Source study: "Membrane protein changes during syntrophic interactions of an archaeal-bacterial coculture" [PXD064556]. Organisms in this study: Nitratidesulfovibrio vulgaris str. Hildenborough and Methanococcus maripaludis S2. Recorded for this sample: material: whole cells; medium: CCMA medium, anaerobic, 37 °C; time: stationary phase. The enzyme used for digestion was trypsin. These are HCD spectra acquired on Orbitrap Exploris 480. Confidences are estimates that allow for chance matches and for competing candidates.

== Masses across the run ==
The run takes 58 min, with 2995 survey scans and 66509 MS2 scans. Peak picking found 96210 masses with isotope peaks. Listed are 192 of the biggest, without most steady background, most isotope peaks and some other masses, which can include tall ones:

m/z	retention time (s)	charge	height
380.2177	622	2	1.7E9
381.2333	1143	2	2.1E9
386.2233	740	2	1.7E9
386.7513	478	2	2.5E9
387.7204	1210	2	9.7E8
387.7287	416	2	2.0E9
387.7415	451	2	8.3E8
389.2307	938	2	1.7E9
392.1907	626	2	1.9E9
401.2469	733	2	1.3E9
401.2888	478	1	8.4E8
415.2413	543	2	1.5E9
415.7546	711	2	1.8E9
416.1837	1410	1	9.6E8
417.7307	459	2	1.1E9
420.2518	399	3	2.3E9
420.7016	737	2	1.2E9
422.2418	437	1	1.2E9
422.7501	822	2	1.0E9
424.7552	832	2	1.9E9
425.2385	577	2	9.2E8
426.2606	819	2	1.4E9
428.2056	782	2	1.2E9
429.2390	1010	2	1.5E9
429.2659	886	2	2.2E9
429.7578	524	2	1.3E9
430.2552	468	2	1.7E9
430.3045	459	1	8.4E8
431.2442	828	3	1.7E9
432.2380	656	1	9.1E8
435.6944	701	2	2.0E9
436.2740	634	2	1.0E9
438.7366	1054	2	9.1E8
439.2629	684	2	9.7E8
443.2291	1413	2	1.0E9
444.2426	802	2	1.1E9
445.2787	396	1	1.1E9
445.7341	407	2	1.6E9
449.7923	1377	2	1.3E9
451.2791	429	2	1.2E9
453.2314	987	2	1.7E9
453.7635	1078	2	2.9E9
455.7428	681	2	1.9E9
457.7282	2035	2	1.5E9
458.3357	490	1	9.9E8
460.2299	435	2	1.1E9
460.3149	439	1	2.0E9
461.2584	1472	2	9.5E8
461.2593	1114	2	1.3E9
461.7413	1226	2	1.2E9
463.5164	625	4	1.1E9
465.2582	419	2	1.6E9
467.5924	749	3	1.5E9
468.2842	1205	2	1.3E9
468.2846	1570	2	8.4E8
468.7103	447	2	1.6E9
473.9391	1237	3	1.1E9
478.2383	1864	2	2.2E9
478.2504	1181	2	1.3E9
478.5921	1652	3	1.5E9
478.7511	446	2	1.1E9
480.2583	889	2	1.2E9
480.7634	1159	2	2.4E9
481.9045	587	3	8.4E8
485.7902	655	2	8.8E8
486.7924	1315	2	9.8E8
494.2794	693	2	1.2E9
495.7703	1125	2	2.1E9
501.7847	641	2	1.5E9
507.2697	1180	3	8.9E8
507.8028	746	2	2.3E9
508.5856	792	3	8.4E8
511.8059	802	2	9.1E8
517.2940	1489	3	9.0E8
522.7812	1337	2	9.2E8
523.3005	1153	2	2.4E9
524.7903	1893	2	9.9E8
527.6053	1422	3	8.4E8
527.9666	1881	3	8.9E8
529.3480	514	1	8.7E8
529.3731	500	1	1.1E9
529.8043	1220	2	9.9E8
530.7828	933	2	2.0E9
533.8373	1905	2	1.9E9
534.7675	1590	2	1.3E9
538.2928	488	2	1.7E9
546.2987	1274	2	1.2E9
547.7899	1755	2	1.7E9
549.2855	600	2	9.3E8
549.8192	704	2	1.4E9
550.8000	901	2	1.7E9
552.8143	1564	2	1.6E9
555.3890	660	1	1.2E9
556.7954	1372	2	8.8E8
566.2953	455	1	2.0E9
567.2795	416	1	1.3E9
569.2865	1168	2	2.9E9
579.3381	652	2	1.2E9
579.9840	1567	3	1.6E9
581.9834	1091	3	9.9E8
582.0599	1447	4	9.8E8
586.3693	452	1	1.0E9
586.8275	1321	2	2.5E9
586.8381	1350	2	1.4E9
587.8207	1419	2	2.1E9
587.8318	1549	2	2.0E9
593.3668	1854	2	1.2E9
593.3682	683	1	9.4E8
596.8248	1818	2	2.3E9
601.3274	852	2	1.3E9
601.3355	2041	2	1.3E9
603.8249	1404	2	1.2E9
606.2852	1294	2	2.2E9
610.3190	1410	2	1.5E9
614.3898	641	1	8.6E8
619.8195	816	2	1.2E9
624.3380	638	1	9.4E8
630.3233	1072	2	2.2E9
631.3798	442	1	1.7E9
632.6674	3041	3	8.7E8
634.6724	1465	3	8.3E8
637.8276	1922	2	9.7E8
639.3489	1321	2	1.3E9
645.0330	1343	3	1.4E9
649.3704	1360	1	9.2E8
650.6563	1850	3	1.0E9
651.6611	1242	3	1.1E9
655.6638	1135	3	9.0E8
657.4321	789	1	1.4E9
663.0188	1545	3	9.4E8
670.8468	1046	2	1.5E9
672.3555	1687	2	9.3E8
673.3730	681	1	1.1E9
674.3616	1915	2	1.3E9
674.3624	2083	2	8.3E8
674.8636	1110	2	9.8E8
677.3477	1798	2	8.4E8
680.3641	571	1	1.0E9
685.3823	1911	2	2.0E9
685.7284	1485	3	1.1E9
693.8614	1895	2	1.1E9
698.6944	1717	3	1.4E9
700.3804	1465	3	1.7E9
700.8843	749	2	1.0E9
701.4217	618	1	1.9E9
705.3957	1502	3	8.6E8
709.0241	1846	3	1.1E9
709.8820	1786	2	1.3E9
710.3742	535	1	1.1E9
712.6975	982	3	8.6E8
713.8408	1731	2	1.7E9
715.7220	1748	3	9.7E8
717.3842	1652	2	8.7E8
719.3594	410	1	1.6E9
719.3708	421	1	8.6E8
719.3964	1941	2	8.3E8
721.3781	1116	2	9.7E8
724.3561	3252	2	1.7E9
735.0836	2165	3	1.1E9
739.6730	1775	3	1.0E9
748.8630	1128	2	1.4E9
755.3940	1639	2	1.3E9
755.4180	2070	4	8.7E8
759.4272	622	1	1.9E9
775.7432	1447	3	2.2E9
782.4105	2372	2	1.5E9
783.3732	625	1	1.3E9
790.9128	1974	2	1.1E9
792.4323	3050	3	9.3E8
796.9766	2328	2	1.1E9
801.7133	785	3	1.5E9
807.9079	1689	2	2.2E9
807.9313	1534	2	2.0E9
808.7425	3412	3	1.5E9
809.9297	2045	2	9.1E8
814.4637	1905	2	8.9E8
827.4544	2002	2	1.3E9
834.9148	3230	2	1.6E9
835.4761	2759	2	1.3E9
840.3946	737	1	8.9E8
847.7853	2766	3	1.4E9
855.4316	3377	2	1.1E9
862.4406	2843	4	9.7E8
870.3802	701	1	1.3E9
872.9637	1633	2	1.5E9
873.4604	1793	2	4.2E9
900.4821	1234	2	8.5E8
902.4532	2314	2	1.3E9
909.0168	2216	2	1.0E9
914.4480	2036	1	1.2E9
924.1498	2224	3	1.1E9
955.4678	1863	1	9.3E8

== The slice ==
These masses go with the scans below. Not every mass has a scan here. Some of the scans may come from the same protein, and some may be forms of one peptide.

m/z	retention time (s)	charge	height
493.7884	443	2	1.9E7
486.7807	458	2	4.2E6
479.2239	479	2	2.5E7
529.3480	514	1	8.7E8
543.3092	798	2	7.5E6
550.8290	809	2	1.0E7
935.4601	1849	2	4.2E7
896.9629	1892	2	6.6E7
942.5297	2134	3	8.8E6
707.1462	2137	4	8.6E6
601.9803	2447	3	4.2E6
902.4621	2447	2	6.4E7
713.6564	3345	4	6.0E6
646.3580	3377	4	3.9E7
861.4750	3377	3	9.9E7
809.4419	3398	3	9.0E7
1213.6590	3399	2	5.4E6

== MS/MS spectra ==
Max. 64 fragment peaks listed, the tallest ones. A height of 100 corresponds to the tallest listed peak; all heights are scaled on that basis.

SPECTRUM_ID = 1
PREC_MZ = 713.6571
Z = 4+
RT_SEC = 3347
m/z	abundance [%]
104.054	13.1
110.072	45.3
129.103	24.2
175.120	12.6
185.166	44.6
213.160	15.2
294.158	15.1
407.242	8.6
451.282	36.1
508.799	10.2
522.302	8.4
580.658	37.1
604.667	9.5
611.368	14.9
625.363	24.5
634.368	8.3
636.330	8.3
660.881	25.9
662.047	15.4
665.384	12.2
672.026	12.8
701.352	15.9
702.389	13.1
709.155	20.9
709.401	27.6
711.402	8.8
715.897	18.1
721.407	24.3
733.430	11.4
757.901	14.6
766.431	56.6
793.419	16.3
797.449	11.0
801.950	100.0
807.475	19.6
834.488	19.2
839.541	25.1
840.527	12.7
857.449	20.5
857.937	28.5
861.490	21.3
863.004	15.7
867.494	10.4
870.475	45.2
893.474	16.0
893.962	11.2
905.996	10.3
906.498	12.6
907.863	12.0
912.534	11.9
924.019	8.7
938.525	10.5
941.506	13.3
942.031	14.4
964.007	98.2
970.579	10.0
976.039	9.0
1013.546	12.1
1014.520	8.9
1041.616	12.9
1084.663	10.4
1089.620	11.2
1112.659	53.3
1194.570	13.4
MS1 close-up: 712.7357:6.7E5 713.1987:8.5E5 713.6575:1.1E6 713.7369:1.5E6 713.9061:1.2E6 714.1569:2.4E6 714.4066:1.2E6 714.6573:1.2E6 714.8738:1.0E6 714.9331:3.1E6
Sequence: LRLTILEMAAHATTAIEDATTALIRR [very likely]
From: Phosphate-specific transport system accessory protein PhoU (phoU, Q72D45, Nitratidesulfovibrio vulgaris)
Ion assignments: immonium M (104.05), immonium H (110.07), y1 (175.12), y8 2+ (451.28), y9 2+ (508.80), y16 3+ (580.66), b11 2+ (625.36), b12 2+ (660.88), y12 2+ (665.38), b13-H2O 2+ (702.39), precursor-H2O 4+ (709.16), precursor-NH3 4+ (709.40), b13 2+ (711.40), y13 2+ (715.90), y14 2+ (766.43), b15 2+ (797.45), y15 2+ (801.95), b7 (839.54), y24 3+ (861.49), y16 2+ (870.48), y17 2+ (906.00), y17 2+ 13C (906.50), y18 2+ (941.51), b8 (970.58), b18 2+ (976.04), b9 (1041.62), a10 (1084.66), b10 (1112.66)

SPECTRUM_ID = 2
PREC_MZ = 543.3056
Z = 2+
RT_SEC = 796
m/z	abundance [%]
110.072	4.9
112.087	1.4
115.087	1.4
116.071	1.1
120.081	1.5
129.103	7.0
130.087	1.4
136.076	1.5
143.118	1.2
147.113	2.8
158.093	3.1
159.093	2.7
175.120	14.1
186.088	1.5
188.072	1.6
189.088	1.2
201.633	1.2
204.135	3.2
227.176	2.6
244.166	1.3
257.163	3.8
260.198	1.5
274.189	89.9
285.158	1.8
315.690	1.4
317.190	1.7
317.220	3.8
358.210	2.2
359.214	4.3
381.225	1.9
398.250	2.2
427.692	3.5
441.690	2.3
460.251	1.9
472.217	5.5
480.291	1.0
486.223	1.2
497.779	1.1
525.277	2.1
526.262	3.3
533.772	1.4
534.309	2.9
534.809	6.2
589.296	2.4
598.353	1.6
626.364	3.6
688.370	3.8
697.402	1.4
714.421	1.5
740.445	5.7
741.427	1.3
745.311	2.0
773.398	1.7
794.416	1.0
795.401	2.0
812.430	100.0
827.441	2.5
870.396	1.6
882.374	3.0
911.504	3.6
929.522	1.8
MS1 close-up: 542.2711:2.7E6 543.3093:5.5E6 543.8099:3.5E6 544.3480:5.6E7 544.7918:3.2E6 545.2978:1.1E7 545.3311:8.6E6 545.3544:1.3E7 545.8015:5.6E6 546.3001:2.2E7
Sequence: AGIRVEADVR [very likely]
From: Threonine--tRNA ligase (thrS, Q728R5, Nitratidesulfovibrio vulgaris)
Ion assignments: immonium R-NH3 (112.09), y1-NH3 (158.09), y1 (175.12), y2-NH3 (257.16), y2 (274.19), b4-NH3 (381.23), b4 (398.25), y4 (460.25), b5-NH3 (480.29), precursor-H2O 2+ (534.31), y5 (589.30), b6 (626.36), y6 (688.37), b7 (697.40), b8-H2O (794.42), b8-NH3 (795.40), b8 (812.43), y7-NH3 (827.44), b9 (911.50)

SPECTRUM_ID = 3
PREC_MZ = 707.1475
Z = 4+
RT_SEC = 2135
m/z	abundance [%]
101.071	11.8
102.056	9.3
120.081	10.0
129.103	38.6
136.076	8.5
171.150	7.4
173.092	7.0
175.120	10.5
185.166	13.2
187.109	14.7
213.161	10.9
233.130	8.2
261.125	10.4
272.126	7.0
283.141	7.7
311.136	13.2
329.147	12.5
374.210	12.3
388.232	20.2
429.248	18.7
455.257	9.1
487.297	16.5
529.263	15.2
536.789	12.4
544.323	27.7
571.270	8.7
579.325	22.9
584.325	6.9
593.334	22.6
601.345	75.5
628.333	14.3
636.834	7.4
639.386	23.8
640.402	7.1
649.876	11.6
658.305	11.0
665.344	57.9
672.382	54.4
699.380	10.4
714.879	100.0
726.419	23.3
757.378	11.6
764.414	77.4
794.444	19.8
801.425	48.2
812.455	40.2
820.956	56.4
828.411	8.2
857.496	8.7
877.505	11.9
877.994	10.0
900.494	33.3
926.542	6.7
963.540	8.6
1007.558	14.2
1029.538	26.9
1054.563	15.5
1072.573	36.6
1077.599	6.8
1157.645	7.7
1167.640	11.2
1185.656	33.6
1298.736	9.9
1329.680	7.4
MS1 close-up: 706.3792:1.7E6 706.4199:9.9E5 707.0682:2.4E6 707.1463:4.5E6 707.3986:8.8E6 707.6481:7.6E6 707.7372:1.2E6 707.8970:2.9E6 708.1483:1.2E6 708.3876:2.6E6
Sequence: EAQLEKIPYILVVGDKEVEAGGVNVR [near certain]
From: Threonine--tRNA ligase (thrS, Q728R5, Nitratidesulfovibrio vulgaris)
Ion assignments: immonium Q (101.07), a1 (102.06), immonium Y (136.08), a2 (173.09), y1 (175.12), LV-CO internal (185.17), LV internal (213.16), PY-CO internal (233.13), PY internal (261.13), VGD internal (272.13), b3-H2O (311.14), b3 (329.15), IPY internal (374.21), y3 (388.23), b8 2+ (455.26), y4 (487.30), b9 2+ (536.79), y5 (544.32), b5 (571.27), y11 2+ (579.33), b10 2+ (593.33), y6 (601.35), y12 2+ (636.83), b11 2+ (649.88), y13 2+ (665.34), y7 (672.38), y14 2+ (714.88), y15 2+ (764.41), b7-H2O (794.44), y8 (801.43), b7 (812.46), y16 2+ (820.96), y17 2+ (877.51), y9 (900.49), b17 2+ (963.54), y19 2+ (1007.56), y10 (1029.54), b9-H2O (1054.56), b9 (1072.57), b19 2+ (1077.60), b10-H2O (1167.64), b10 (1185.66), b11 (1298.74), y13 (1329.68)

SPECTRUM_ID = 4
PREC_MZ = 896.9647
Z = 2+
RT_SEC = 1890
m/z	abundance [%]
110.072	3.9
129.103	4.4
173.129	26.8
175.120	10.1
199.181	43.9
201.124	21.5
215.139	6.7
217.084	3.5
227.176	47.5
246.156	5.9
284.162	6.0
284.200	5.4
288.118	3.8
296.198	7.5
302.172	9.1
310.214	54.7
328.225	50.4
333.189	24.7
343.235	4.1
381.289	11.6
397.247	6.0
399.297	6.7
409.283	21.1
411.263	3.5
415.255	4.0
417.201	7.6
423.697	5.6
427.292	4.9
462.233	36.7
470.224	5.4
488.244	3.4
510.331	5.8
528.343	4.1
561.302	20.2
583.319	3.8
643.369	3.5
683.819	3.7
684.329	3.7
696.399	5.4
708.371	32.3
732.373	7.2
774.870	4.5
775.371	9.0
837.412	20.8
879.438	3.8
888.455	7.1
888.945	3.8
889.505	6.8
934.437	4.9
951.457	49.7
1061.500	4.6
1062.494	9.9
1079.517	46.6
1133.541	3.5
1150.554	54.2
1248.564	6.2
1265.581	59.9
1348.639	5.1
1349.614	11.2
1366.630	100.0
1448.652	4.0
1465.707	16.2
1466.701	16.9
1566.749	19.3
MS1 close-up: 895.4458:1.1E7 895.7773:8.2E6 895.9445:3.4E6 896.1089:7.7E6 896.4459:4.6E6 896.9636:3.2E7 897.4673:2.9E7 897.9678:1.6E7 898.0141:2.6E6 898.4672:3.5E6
Sequence: LLTVTDAQNEFVESAR [near certain]
From: Threonine--tRNA ligase (thrS, Q728R5, Nitratidesulfovibrio vulgaris)
Ion assignments: TV-CO internal (173.13), y1 (175.12), a2 (199.18), TV internal (201.12), LT internal (215.14), TD internal (217.08), b2 (227.18), y2 (246.16), TVT-H2O internal (284.16), TDA internal (288.12), TVT internal (302.17), b3-H2O (310.21), b3 (328.23), y3 (333.19), a4 (399.30), b4-H2O (409.28), LTVT internal (415.26), TVTD internal (417.20), b4 (427.29), y4 (462.23), b5-H2O (510.33), b5 (528.34), y5 (561.30), b6 (643.37), y12 2+ (683.82), b7-H2O (696.40), y6 (708.37), y14-H2O 2+ (774.87), y7 (837.41), precursor-NH3 2+ (888.46), y8-NH3 (934.44), y8 (951.46), y9-H2O (1061.50), y9-NH3 (1062.49), y9 (1079.52), y10 (1150.55), y11-NH3 (1248.56), y11 (1265.58), y12-NH3 (1349.61), y12 (1366.63), y13 (1465.71), y13 13C (1466.70), y14 (1566.75)

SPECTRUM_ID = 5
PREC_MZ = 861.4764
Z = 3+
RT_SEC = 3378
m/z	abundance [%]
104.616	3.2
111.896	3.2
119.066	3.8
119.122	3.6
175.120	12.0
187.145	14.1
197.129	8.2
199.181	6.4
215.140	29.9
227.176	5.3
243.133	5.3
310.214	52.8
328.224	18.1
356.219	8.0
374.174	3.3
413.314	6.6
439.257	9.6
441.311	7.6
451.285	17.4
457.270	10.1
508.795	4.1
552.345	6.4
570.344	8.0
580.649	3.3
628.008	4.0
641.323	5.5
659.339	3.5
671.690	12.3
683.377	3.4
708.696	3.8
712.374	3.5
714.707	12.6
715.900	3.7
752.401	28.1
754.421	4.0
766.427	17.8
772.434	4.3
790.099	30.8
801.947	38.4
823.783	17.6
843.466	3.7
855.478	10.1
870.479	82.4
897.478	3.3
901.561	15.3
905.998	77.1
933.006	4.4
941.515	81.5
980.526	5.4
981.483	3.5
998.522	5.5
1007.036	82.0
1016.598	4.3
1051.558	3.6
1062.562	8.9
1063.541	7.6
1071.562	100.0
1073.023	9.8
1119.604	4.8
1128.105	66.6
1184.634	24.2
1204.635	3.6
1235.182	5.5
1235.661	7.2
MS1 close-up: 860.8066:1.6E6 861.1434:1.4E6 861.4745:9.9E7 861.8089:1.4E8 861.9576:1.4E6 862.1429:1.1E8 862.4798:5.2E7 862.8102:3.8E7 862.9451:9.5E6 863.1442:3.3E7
Compared with scan 1, this peptide measures about 269.19 Da lighter. Recurring here: that scan's y8 2+, y9 2+, y13 2+, y14 2+, y15 2+, y16 2+, y17 2+ and y18 2+. Shifted by that mass: scan 1's b7 to 570.34 (b5 here), b9 to 772.43 (b7 here), b10 to 843.47 (b8 here).
Sequence: LTILEMAAHATTAIEDATTALIRR [near certain]
From: Phosphate-specific transport system accessory protein PhoU (phoU, Q72D45, Nitratidesulfovibrio vulgaris)
Ion assignments: y1 (175.12), a2 (187.15), b2-H2O (197.13), IL-CO internal (199.18), b2 (215.14), IL internal (227.18), LE internal (243.13), b3-H2O (310.21), b3 (328.22), ILE internal (356.22), LEM internal (374.17), a4 (413.31), b4 (441.31), y8 2+ (451.29), TILE internal (457.27), y9 2+ (508.80), b5-H2O (552.35), b5 (570.34), b6-H2O (683.38), y13 2+ (715.90), y21 3+ (752.40), b7-H2O (754.42), y14 2+ (766.43), b7 (772.43), y22 3+ (790.10), y15 2+ (801.95), y23 3+ (823.78), b8 (843.47), precursor-H2O 3+ (855.48), y16 2+ (870.48), y17-NH3 2+ (897.48), y8 (901.56), y17 2+ (906.00), y18-NH3 2+ (933.01), y18 2+ (941.52), b9 (980.53), y19-NH3 2+ (998.52), y19 2+ (1007.04), y9 (1016.60), b10 (1051.56), y20-H2O 2+ (1062.56), y20 2+ (1071.56), y21 2+ (1128.11), y22 2+ (1184.63), b23 2+ (1204.64), y23 2+ (1235.18), b12-H2O (1235.66)

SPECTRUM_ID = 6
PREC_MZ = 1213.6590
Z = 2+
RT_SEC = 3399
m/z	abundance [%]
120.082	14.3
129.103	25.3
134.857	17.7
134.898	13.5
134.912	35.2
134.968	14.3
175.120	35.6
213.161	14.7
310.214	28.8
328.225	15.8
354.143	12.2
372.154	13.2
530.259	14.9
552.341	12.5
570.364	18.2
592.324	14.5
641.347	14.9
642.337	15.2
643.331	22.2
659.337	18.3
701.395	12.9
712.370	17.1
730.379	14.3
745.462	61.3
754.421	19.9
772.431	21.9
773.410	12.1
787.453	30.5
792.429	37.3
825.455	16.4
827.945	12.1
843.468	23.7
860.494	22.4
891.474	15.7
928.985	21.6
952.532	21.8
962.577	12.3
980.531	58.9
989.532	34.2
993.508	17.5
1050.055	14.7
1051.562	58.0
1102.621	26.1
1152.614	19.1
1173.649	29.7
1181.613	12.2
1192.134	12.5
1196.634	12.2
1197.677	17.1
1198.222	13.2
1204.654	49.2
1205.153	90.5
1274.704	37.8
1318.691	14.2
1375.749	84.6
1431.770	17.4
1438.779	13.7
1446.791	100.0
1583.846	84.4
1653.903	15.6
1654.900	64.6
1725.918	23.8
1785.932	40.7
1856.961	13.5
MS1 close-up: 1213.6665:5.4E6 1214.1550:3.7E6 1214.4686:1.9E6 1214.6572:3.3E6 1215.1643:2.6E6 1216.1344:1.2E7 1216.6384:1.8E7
Relative to scan 5, the neutral mass is about 156.10 Da lighter. Shared peaks include scan 5's b3, b7, b8, b9, b10 and y1. Shifted by that mass, divided by the ion's charge: that scan's y8 to 745.46 (y7 here), y9 to 860.49 (y8 here), y16 2+ to 792.43 (y15 2+ here), y17 2+ to 827.95 (y16 2+ here), y19 2+ to 928.99 (y18 2+ here).
Sequence: LTILEMAAHATTAIEDATTALIR [near certain]
From: Phosphate-specific transport system accessory protein PhoU (phoU, Q72D45, Nitratidesulfovibrio vulgaris)
Ion assignments: y1 (175.12), b3-H2O (310.21), b3 (328.23), b5-H2O (552.34), b6 (701.40), y7 (745.46), b7-H2O (754.42), b7 (772.43), y15 2+ (792.43), b8-H2O (825.46), y16 2+ (827.95), b8 (843.47), y8 (860.49), y18 2+ (928.99), a9 (952.53), b9 (980.53), y9 (989.53), y19 2+ (993.51), y20 2+ (1050.06), b10 (1051.56), y10 (1102.62), b11 (1152.61), y11 (1173.65), precursor-H2O 2+ (1204.65), precursor-NH3 2+ (1205.15), y12 (1274.70), y13 (1375.75), y14 (1446.79), y15 (1583.85), y16 (1654.90), y17 (1725.92), y18 (1856.96)
Looks chimeric with: EQNISAPWALEQAVDAIAQAFR/2 at m/z 1214.62, with b3 (372.15), y5 (592.32), y8 (891.47), y12 (1318.69), y13 (1431.77), y16 (1785.93)

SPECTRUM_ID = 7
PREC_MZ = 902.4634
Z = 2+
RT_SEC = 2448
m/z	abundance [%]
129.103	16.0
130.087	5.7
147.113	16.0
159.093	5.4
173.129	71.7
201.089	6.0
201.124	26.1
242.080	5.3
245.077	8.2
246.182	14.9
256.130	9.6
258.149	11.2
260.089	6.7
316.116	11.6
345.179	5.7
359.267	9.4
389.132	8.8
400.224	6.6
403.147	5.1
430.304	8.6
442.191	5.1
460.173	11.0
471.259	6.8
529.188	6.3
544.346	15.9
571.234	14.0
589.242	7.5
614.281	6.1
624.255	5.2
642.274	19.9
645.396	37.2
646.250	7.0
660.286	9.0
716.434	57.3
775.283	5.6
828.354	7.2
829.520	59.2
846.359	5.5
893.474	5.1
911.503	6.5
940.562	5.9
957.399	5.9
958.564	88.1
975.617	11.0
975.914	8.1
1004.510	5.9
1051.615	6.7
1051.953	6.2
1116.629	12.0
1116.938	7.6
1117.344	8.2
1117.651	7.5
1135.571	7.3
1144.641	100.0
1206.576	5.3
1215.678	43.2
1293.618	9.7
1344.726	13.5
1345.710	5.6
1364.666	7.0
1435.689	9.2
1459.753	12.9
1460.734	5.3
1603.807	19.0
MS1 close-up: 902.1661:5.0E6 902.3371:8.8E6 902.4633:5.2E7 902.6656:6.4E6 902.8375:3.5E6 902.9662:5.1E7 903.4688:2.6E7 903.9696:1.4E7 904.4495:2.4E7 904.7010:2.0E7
Sequence: SIGSDEAWELATNALVK [near certain]
From: Threonine--tRNA ligase (thrS, Q728R5, Nitratidesulfovibrio vulgaris)
Ion assignments: y1-H2O (129.10), y1-NH3 (130.09), y1 (147.11), immonium W (159.09), a2 (173.13), EA internal (201.09), b2 (201.12), GSD-H2O internal (242.08), DE internal (245.08), y2 (246.18), b3 (258.15), GSD internal (260.09), DEA internal (316.12), b4 (345.18), y3 (359.27), GSDE internal (389.13), LATN internal (400.22), SDEA internal (403.15), y4 (430.30), b5-H2O (442.19), y5 (544.35), b6-H2O (571.23), b6 (589.24), b7-H2O (642.27), y6 (645.40), b7 (660.29), y7 (716.43), b8-H2O (828.35), y8 (829.52), b8 (846.36), b9-H2O (957.40), y9 (958.56), y10 (1144.64), y11 (1215.68), y12 (1344.73), y13 (1459.75), y15 (1603.81)
Looks chimeric with: SPAIAASAMATVDELSGGR/2 at m/z 902.45, with b3 (256.13), y10 (1004.51), y12 (1206.58), y13 (1293.62), y15 (1435.69)

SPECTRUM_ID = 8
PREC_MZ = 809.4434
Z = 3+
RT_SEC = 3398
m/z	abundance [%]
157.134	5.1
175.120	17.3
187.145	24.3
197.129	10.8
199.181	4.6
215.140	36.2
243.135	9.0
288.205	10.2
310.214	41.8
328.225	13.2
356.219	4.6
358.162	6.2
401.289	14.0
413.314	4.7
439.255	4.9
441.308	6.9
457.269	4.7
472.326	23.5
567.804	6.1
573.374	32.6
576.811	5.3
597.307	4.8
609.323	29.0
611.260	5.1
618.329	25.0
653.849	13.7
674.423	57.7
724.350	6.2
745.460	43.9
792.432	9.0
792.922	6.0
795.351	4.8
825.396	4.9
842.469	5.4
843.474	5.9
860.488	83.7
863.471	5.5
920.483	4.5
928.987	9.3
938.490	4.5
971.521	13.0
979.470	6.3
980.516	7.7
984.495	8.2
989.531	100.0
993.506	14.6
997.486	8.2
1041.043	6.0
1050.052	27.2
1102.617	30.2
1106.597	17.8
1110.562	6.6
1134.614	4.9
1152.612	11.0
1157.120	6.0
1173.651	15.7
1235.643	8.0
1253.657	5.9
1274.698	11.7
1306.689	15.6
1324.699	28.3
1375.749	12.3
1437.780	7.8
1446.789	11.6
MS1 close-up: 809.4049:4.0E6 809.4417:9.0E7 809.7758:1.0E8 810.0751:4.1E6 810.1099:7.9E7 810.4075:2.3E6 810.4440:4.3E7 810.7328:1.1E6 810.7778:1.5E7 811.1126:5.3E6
The same neutral mass as scan 6, in a different charge state and at about the same time. Recurring here: scan 6's y11, y12, y13, y14, y15 2+, y18 2+, y19 2+ and y20 2+.
Sequence: LTILEMAAHATTAIEDATTALIR [near certain]
From: Phosphate-specific transport system accessory protein PhoU (phoU, Q72D45, Nitratidesulfovibrio vulgaris)
Ion assignments: y1 (175.12), a2 (187.15), b2-H2O (197.13), b2 (215.14), LE internal (243.14), y2 (288.21), b3-H2O (310.21), b3 (328.23), ILE internal (356.22), IED internal (358.16), y3 (401.29), a4 (413.31), b4 (441.31), TILE internal (457.27), y4 (472.33), b11-H2O 2+ (567.80), y5 (573.37), b11 2+ (576.81), b12-H2O 2+ (618.33), b13-H2O 2+ (653.85), y6 (674.42), y7 (745.46), y15 2+ (792.43), b8 (843.47), y8 (860.49), y17 2+ (863.47), y18 2+ (928.99), y9-H2O (971.52), y19-H2O 2+ (984.50), y9 (989.53), y19 2+ (993.51), y20-H2O 2+ (1041.04), y20 2+ (1050.05), y10 (1102.62), y21 2+ (1106.60), b11 (1152.61), y22 2+ (1157.12), y11 (1173.65), b12-H2O (1235.64), b12 (1253.66), y12 (1274.70), b13-H2O (1306.69), b13 (1324.70), y13 (1375.75), b14 (1437.78), y14 (1446.79)

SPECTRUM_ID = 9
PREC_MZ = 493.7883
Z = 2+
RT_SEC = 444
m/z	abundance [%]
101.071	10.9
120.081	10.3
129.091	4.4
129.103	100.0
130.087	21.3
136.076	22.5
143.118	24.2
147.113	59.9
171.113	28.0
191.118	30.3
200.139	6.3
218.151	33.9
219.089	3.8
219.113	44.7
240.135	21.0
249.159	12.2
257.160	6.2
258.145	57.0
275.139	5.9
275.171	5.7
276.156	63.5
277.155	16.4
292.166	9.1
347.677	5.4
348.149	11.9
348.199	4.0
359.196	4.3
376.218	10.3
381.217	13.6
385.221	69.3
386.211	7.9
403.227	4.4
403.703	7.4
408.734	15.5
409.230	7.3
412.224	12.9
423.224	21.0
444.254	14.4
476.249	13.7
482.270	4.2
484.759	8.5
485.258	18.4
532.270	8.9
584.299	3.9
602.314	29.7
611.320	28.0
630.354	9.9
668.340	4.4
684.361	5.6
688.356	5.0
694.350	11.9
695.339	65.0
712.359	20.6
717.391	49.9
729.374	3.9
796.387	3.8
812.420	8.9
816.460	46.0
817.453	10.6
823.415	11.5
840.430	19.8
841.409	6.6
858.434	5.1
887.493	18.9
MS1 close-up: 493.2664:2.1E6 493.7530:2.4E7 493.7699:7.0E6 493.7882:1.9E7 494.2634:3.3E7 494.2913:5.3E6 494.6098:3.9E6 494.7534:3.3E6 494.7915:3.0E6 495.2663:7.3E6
Sequence: VAVSTRPEK [near certain]
From: Threonine--tRNA ligase (thrS, Q728R5, Nitratidesulfovibrio vulgaris)
Ion assignments: y1-H2O (129.10), y1-NH3 (130.09), a2 (143.12), y1 (147.11), b2 (171.11), y2-H2O (258.15), y2 (276.16), y6 2+ (359.20), y7 2+ (408.73), b8-NH3 2+ (412.22), y8 2+ (444.25), y5 (630.35), y6 (717.39), y7 (816.46), y8 (887.49)

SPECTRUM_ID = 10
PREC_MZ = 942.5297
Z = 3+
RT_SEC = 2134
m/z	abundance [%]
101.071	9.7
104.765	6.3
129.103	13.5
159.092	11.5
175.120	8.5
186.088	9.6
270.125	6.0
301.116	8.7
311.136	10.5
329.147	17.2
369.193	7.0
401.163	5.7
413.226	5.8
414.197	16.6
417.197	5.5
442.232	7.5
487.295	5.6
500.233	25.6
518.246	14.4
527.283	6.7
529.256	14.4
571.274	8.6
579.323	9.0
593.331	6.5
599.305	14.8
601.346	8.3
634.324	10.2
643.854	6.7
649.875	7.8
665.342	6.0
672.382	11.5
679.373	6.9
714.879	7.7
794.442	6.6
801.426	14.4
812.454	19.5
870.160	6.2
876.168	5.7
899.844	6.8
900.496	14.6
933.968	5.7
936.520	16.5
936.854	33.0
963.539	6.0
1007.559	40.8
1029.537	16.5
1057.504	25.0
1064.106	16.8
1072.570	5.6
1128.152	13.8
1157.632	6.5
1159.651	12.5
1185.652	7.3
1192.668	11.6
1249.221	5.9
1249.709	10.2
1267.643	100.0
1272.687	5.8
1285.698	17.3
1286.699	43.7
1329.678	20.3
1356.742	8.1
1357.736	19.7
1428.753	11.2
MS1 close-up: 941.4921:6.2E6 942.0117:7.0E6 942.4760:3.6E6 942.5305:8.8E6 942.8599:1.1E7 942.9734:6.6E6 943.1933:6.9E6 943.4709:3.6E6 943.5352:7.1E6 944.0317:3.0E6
Same neutral mass as scan 3, at another charge and at about the same time. Recurring here: scan 3's y8, y9, y10, y11 2+, y13, y13 2+, y14 2+ and y19 2+.
Sequence: EAQLEKIPYILVVGDKEVEAGGVNVR [near certain]
From: Threonine--tRNA ligase (thrS, Q728R5, Nitratidesulfovibrio vulgaris)
Ion assignments: immonium Q (101.07), y1 (175.12), b3-H2O (311.14), b3 (329.15), b4 (442.23), y4 (487.30), b5 (571.27), y11 2+ (579.32), b10 2+ (593.33), y6 (601.35), b11 2+ (649.88), y13 2+ (665.34), y7 (672.38), y14 2+ (714.88), b7-H2O (794.44), y8 (801.43), b7 (812.45), y9 (900.50), precursor-H2O 3+ (936.52), precursor-NH3 3+ (936.85), b17 2+ (963.54), y19 2+ (1007.56), y10 (1029.54), y20 2+ (1064.11), b9 (1072.57), y21 2+ (1128.15), y11 (1157.63), b10 (1185.65), y22 2+ (1192.67), y23 2+ (1249.22), y13 (1329.68), y14 (1428.75)
Looks chimeric with: NADLIAPGQDGLYPAVLR/2 at m/z 942.01, with b2 (186.09), b3 (301.12), b4 (414.20), b5 (527.28), y12 (1285.70), y13 (1356.74)

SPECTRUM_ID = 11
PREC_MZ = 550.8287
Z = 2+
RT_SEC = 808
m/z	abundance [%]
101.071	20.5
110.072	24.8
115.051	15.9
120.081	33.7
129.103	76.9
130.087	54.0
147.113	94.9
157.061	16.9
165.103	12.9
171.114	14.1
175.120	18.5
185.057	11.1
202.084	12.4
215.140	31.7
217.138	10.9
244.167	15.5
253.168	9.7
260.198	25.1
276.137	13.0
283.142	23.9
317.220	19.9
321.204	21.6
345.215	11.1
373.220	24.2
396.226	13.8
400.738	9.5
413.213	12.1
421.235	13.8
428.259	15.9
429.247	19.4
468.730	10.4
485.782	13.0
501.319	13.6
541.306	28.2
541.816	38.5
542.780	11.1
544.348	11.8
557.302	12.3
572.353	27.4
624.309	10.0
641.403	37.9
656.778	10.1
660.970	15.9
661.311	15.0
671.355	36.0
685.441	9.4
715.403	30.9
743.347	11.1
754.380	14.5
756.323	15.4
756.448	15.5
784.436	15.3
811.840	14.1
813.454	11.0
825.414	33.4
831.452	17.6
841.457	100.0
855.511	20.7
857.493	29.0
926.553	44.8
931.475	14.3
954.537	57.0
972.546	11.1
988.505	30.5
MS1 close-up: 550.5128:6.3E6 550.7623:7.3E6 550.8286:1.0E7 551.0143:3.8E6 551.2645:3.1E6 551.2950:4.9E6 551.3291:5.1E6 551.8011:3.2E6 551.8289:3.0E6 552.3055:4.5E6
Sequence: LRTGENLGLK [near certain]
From: Threonine--tRNA ligase (thrS, Q728R5, Nitratidesulfovibrio vulgaris)
Ion assignments: y1-H2O (129.10), y1-NH3 (130.09), y1 (147.11), b2-NH3 (253.17), y2 (260.20), y3 (317.22), b8 2+ (421.24), b4 (428.26), precursor-H2O 2+ (541.82), y5 (544.35), b5 (557.30), b6 (671.36), b7 (784.44), y8-H2O (813.45), y8 (831.45), b8 (841.46), b9 (954.54)
Looks chimeric with: LGSEGAEITPK/2 at m/z 551.30, with b2 (171.11), y2 (244.17), y3 (345.22), y7 (715.40), y9 (931.48), y10 (988.51)

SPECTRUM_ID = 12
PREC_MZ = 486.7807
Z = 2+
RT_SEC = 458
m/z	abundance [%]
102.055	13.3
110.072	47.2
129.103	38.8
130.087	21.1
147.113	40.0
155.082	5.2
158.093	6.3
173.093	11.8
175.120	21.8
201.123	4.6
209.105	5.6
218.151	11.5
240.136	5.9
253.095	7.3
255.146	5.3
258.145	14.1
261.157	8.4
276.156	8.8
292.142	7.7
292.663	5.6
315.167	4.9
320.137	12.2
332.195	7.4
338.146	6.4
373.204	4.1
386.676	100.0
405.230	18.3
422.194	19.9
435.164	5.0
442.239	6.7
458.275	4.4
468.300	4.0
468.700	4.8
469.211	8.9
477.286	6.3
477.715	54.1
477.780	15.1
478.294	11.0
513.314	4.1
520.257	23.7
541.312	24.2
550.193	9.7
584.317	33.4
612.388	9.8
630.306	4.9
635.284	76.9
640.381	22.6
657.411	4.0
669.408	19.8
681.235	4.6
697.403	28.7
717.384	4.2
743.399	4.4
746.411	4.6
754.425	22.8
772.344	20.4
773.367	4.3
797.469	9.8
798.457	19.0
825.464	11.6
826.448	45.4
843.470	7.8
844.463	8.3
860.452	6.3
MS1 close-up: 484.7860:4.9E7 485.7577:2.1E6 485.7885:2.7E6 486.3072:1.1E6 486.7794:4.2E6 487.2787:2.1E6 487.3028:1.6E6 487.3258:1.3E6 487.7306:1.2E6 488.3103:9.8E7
Sequence: VREAQLEK [near certain]
From: Threonine--tRNA ligase (thrS, Q728R5, Nitratidesulfovibrio vulgaris)
Ion assignments: immonium E (102.06), y1-H2O (129.10), y1-NH3 (130.09), y1 (147.11), y2-H2O (258.15), y2 (276.16), b5 2+ (292.66), b5 (584.32), a6 (669.41), b6 (697.40), y6 (717.38), b7 (826.45)
Looks chimeric with: RGEVVVNAK/2 at m/z 486.29, with y2 (218.15), y3 (332.20), b5 (541.31), b6 (640.38), b7 (754.43), b8 (825.46)

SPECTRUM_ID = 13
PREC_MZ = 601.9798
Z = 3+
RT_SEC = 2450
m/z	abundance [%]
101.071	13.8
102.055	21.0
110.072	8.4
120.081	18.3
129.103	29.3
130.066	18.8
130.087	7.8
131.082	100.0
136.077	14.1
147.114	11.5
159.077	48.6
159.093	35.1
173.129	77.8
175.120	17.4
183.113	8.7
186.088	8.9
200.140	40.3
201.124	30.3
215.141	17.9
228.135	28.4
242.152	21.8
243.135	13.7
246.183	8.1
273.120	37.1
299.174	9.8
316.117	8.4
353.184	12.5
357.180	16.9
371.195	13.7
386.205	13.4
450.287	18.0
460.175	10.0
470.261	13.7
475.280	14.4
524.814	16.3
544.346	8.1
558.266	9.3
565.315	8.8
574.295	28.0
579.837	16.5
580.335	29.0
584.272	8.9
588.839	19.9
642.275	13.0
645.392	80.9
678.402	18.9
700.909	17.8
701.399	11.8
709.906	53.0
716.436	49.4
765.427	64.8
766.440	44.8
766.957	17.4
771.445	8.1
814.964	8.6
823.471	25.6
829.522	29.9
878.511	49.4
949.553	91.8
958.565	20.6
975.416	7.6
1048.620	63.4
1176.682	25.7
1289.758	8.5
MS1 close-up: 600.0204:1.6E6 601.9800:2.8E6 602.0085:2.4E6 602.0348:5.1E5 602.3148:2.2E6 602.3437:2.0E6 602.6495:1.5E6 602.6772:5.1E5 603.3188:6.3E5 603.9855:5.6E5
The same neutral mass as scan 7, at another charge and at about the same time. The peaks in common include scan 7's b2, y1, y2, y5, y6, y7, y8 and y9.
Sequence: SIGSDEAWELATNALVK [near certain]
From: Threonine--tRNA ligase (thrS, Q728R5, Nitratidesulfovibrio vulgaris)
Ion assignments: immonium E (102.06), y1-H2O (129.10), y1-NH3 (130.09), y1 (147.11), immonium W (159.09), a2 (173.13), b2-H2O (183.11), b2 (201.12), y2 (246.18), NAL internal (299.17), DEA internal (316.12), y5 (544.35), b7-H2O (642.28), y6 (645.39), y7 (716.44), y8 (829.52), y9 (958.57), b9 (975.42)
Looks chimeric with: SANLELQVALSLDKFR/3 at m/z 602.01, with b2 (159.08), y1 (175.12), b3 (273.12), b4 (386.21), y3 (450.29), y4 (565.32), y5 (678.40), y6 (765.43), y7 (878.51), y8 (949.55), y9 (1048.62), y10 (1176.68), y11 (1289.76)

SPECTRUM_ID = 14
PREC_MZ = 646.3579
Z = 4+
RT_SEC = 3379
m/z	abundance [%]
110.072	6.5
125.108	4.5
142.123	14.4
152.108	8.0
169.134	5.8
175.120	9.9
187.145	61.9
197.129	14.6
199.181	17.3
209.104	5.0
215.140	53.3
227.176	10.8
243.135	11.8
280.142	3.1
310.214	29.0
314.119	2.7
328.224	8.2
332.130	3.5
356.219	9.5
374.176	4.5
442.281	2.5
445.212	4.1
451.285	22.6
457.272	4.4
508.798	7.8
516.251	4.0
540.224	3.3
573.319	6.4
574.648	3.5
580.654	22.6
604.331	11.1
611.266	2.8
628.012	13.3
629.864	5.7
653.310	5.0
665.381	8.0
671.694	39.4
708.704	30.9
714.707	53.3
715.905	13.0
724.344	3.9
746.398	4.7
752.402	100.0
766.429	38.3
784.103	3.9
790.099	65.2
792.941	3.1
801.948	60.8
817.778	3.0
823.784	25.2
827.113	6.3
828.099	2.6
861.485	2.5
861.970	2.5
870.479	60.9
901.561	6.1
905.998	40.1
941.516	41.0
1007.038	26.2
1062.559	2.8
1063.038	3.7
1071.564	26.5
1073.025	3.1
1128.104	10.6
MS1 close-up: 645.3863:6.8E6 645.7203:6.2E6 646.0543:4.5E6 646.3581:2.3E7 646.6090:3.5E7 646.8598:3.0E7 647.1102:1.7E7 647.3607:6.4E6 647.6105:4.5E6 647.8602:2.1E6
Same neutral mass as scan 5, in a different charge state and at about the same time. Shared peaks include that scan's y17 2+, y18 2+, y19 2+, y20 2+, y21 2+, y21 3+, y22 3+ and y23 3+.
Sequence: LTILEMAAHATTAIEDATTALIRR [near certain]
From: Phosphate-specific transport system accessory protein PhoU (phoU, Q72D45, Nitratidesulfovibrio vulgaris)
Ion assignments: immonium H (110.07), y1 (175.12), a2 (187.15), b2-H2O (197.13), IL-CO internal (199.18), AH internal (209.10), b2 (215.14), IL internal (227.18), LE internal (243.14), AAH internal (280.14), b3-H2O (310.21), EMA-H2O internal (314.12), b3 (328.22), EMA internal (332.13), ILE internal (356.22), LEM internal (374.18), y8-H2O 2+ (442.28), LEMA internal (445.21), y8 2+ (451.29), y9 2+ (508.80), y10 2+ (573.32), y16 3+ (580.65), y17 3+ (604.33), y18 3+ (628.01), y11 2+ (629.86), y12 2+ (665.38), y19 3+ (671.69), y20 3+ (714.71), y13 2+ (715.91), y21 3+ (752.40), y14 2+ (766.43), y22 3+ (790.10), y15-H2O 2+ (792.94), y15 2+ (801.95), y23 3+ (823.78), y16-NH3 2+ (861.97), y16 2+ (870.48), y8 (901.56), y17 2+ (906.00), y18 2+ (941.52), y19 2+ (1007.04), y20-H2O 2+ (1062.56), y20-NH3 2+ (1063.04), y20 2+ (1071.56), y21 2+ (1128.10)

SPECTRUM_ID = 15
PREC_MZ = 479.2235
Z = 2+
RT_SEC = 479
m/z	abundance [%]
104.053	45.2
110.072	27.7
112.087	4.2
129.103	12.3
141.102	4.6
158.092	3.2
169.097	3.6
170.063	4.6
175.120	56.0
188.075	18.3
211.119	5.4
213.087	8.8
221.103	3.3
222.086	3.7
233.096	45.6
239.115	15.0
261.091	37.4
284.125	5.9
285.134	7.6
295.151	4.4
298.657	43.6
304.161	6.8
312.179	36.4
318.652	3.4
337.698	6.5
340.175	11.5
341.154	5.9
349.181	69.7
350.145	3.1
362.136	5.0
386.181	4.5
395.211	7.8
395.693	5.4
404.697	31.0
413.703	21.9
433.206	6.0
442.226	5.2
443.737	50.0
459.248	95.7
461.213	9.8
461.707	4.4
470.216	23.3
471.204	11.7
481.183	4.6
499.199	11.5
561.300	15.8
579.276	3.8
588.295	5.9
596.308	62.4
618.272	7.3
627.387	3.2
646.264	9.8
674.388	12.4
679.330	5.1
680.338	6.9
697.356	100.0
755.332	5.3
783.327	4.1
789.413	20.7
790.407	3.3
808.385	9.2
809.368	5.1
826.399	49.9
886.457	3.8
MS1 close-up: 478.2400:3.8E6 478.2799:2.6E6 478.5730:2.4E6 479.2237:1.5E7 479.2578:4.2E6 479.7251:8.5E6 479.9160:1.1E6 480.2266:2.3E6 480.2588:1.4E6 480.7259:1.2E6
Sequence: METHFHR [near certain]
From: Phosphate-specific transport system accessory protein PhoU (phoU, Q72D45, Nitratidesulfovibrio vulgaris)
Ion assignments: immonium M (104.05), immonium H (110.07), immonium R-NH3 (112.09), y1-NH3 (158.09), y1 (175.12), TH-CO internal (211.12), TH-H2O internal (221.10), a2 (233.10), TH internal (239.12), b2 (261.09), HF internal (285.13), y2-NH3 (295.15), y4 2+ (298.66), y2 (312.18), y5-H2O 2+ (340.18), y5 2+ (349.18), b3 (362.14), THF internal (386.18), y6-H2O 2+ (404.70), y6 2+ (413.70), y3-NH3 (442.23), y3 (459.25), precursor-H2O 2+ (470.22), a4 (471.20), b4-H2O (481.18), b4 (499.20), y4-NH3 (579.28), y4 (596.31), a5 (618.27), b5 (646.26), y5 (697.36), a6 (755.33), b6 (783.33), y6-H2O (808.39), y6-NH3 (809.37), y6 (826.40)
Looks chimeric with: APDIKEER/2 at m/z 479.26, with b2 (169.10), b3 (284.13), y2 (304.16), y3 (433.21), y4 (561.30), y5 (674.39), y6 (789.41)

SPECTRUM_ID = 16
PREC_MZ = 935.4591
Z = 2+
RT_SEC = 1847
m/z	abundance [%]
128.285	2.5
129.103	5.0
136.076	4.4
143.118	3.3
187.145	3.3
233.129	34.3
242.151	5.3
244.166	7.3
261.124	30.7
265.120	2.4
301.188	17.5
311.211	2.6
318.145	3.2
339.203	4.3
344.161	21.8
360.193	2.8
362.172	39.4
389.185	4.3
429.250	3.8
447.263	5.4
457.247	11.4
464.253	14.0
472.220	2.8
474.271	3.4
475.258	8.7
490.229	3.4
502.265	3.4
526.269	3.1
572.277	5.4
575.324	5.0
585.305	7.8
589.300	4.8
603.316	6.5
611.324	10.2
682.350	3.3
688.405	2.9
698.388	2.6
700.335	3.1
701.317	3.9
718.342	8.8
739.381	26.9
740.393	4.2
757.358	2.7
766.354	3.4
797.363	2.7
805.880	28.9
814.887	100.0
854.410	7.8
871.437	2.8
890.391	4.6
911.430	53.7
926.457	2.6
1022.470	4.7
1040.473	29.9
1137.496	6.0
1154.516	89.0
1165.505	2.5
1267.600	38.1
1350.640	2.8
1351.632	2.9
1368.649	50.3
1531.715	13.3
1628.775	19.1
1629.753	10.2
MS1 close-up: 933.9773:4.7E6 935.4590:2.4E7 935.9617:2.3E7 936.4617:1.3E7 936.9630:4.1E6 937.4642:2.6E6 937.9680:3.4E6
Sequence: AGIPYTINEGDGAFYGPK [near certain]
From: Threonine--tRNA ligase (thrS, Q728R5, Nitratidesulfovibrio vulgaris)
Ion assignments: y1-H2O (129.10), immonium Y (136.08), PY-CO internal (233.13), b3 (242.15), y2 (244.17), PY internal (261.12), YT internal (265.12), y3 (301.19), a4 (311.21), YGP internal (318.15), b4 (339.20), PYT-H2O internal (344.16), PYT internal (362.17), y4 (464.25), a5 (474.27), IPYT internal (475.26), b5 (502.27), a6 (575.32), b6-H2O (585.31), PYTIN internal (589.30), b6 (603.32), y5 (611.32), b7-H2O (698.39), PYTINE internal (718.34), y7 (739.38), y14-H2O 2+ (757.36), y14 2+ (766.35), y15-H2O 2+ (805.88), y15 2+ (814.89), y8 (854.41), y16 2+ (871.44), y9 (911.43), precursor-H2O 2+ (926.46), y10-H2O (1022.47), y10 (1040.47), y11-NH3 (1137.50), y11 (1154.52), y12 (1267.60), y13-H2O (1350.64), y13-NH3 (1351.63), y13 (1368.65), y14 (1531.72), y15 (1628.78)

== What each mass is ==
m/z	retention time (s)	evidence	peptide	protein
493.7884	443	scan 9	VAVSTRPEK	thrS
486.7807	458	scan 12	VREAQLEK	thrS
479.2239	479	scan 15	METHFHR	phoU
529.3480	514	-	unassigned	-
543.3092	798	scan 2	AGIRVEADVR	thrS
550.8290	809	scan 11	LRTGENLGLK	thrS
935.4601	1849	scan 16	AGIPYTINEGDGAFYGPK	thrS
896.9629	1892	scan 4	LLTVTDAQNEFVESAR	thrS
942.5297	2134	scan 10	EAQLEKIPYILVVGDKEVEAGGVNVR	thrS
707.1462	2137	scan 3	EAQLEKIPYILVVGDKEVEAGGVNVR	thrS
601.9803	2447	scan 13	SIGSDEAWELATNALVK	thrS
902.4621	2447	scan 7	SIGSDEAWELATNALVK	thrS
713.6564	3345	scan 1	LRLTILEMAAHATTAIEDATTALIRR	phoU
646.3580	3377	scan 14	LTILEMAAHATTAIEDATTALIRR	phoU
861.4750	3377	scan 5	LTILEMAAHATTAIEDATTALIRR	phoU
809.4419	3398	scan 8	LTILEMAAHATTAIEDATTALIR	phoU
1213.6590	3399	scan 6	LTILEMAAHATTAIEDATTALIR	phoU

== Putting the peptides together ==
- Scans 1, 5, 6, 8, 14 and 15: 4 peptides of Phosphate-specific transport system accessory protein PhoU (phoU, Q72D45, Nitratidesulfovibrio vulgaris). These scans cover residues 1-7 and 12-37 of its 221 residues.
- Scans 2, 3, 4, 7, 9, 10, 11, 12, 13 and 16: 8 peptides of Threonine--tRNA ligase (thrS, Q728R5, Nitratidesulfovibrio vulgaris). These scans cover residues 416-441, 446-463, 542-557, 563-572 and 580-617 of its 644 residues.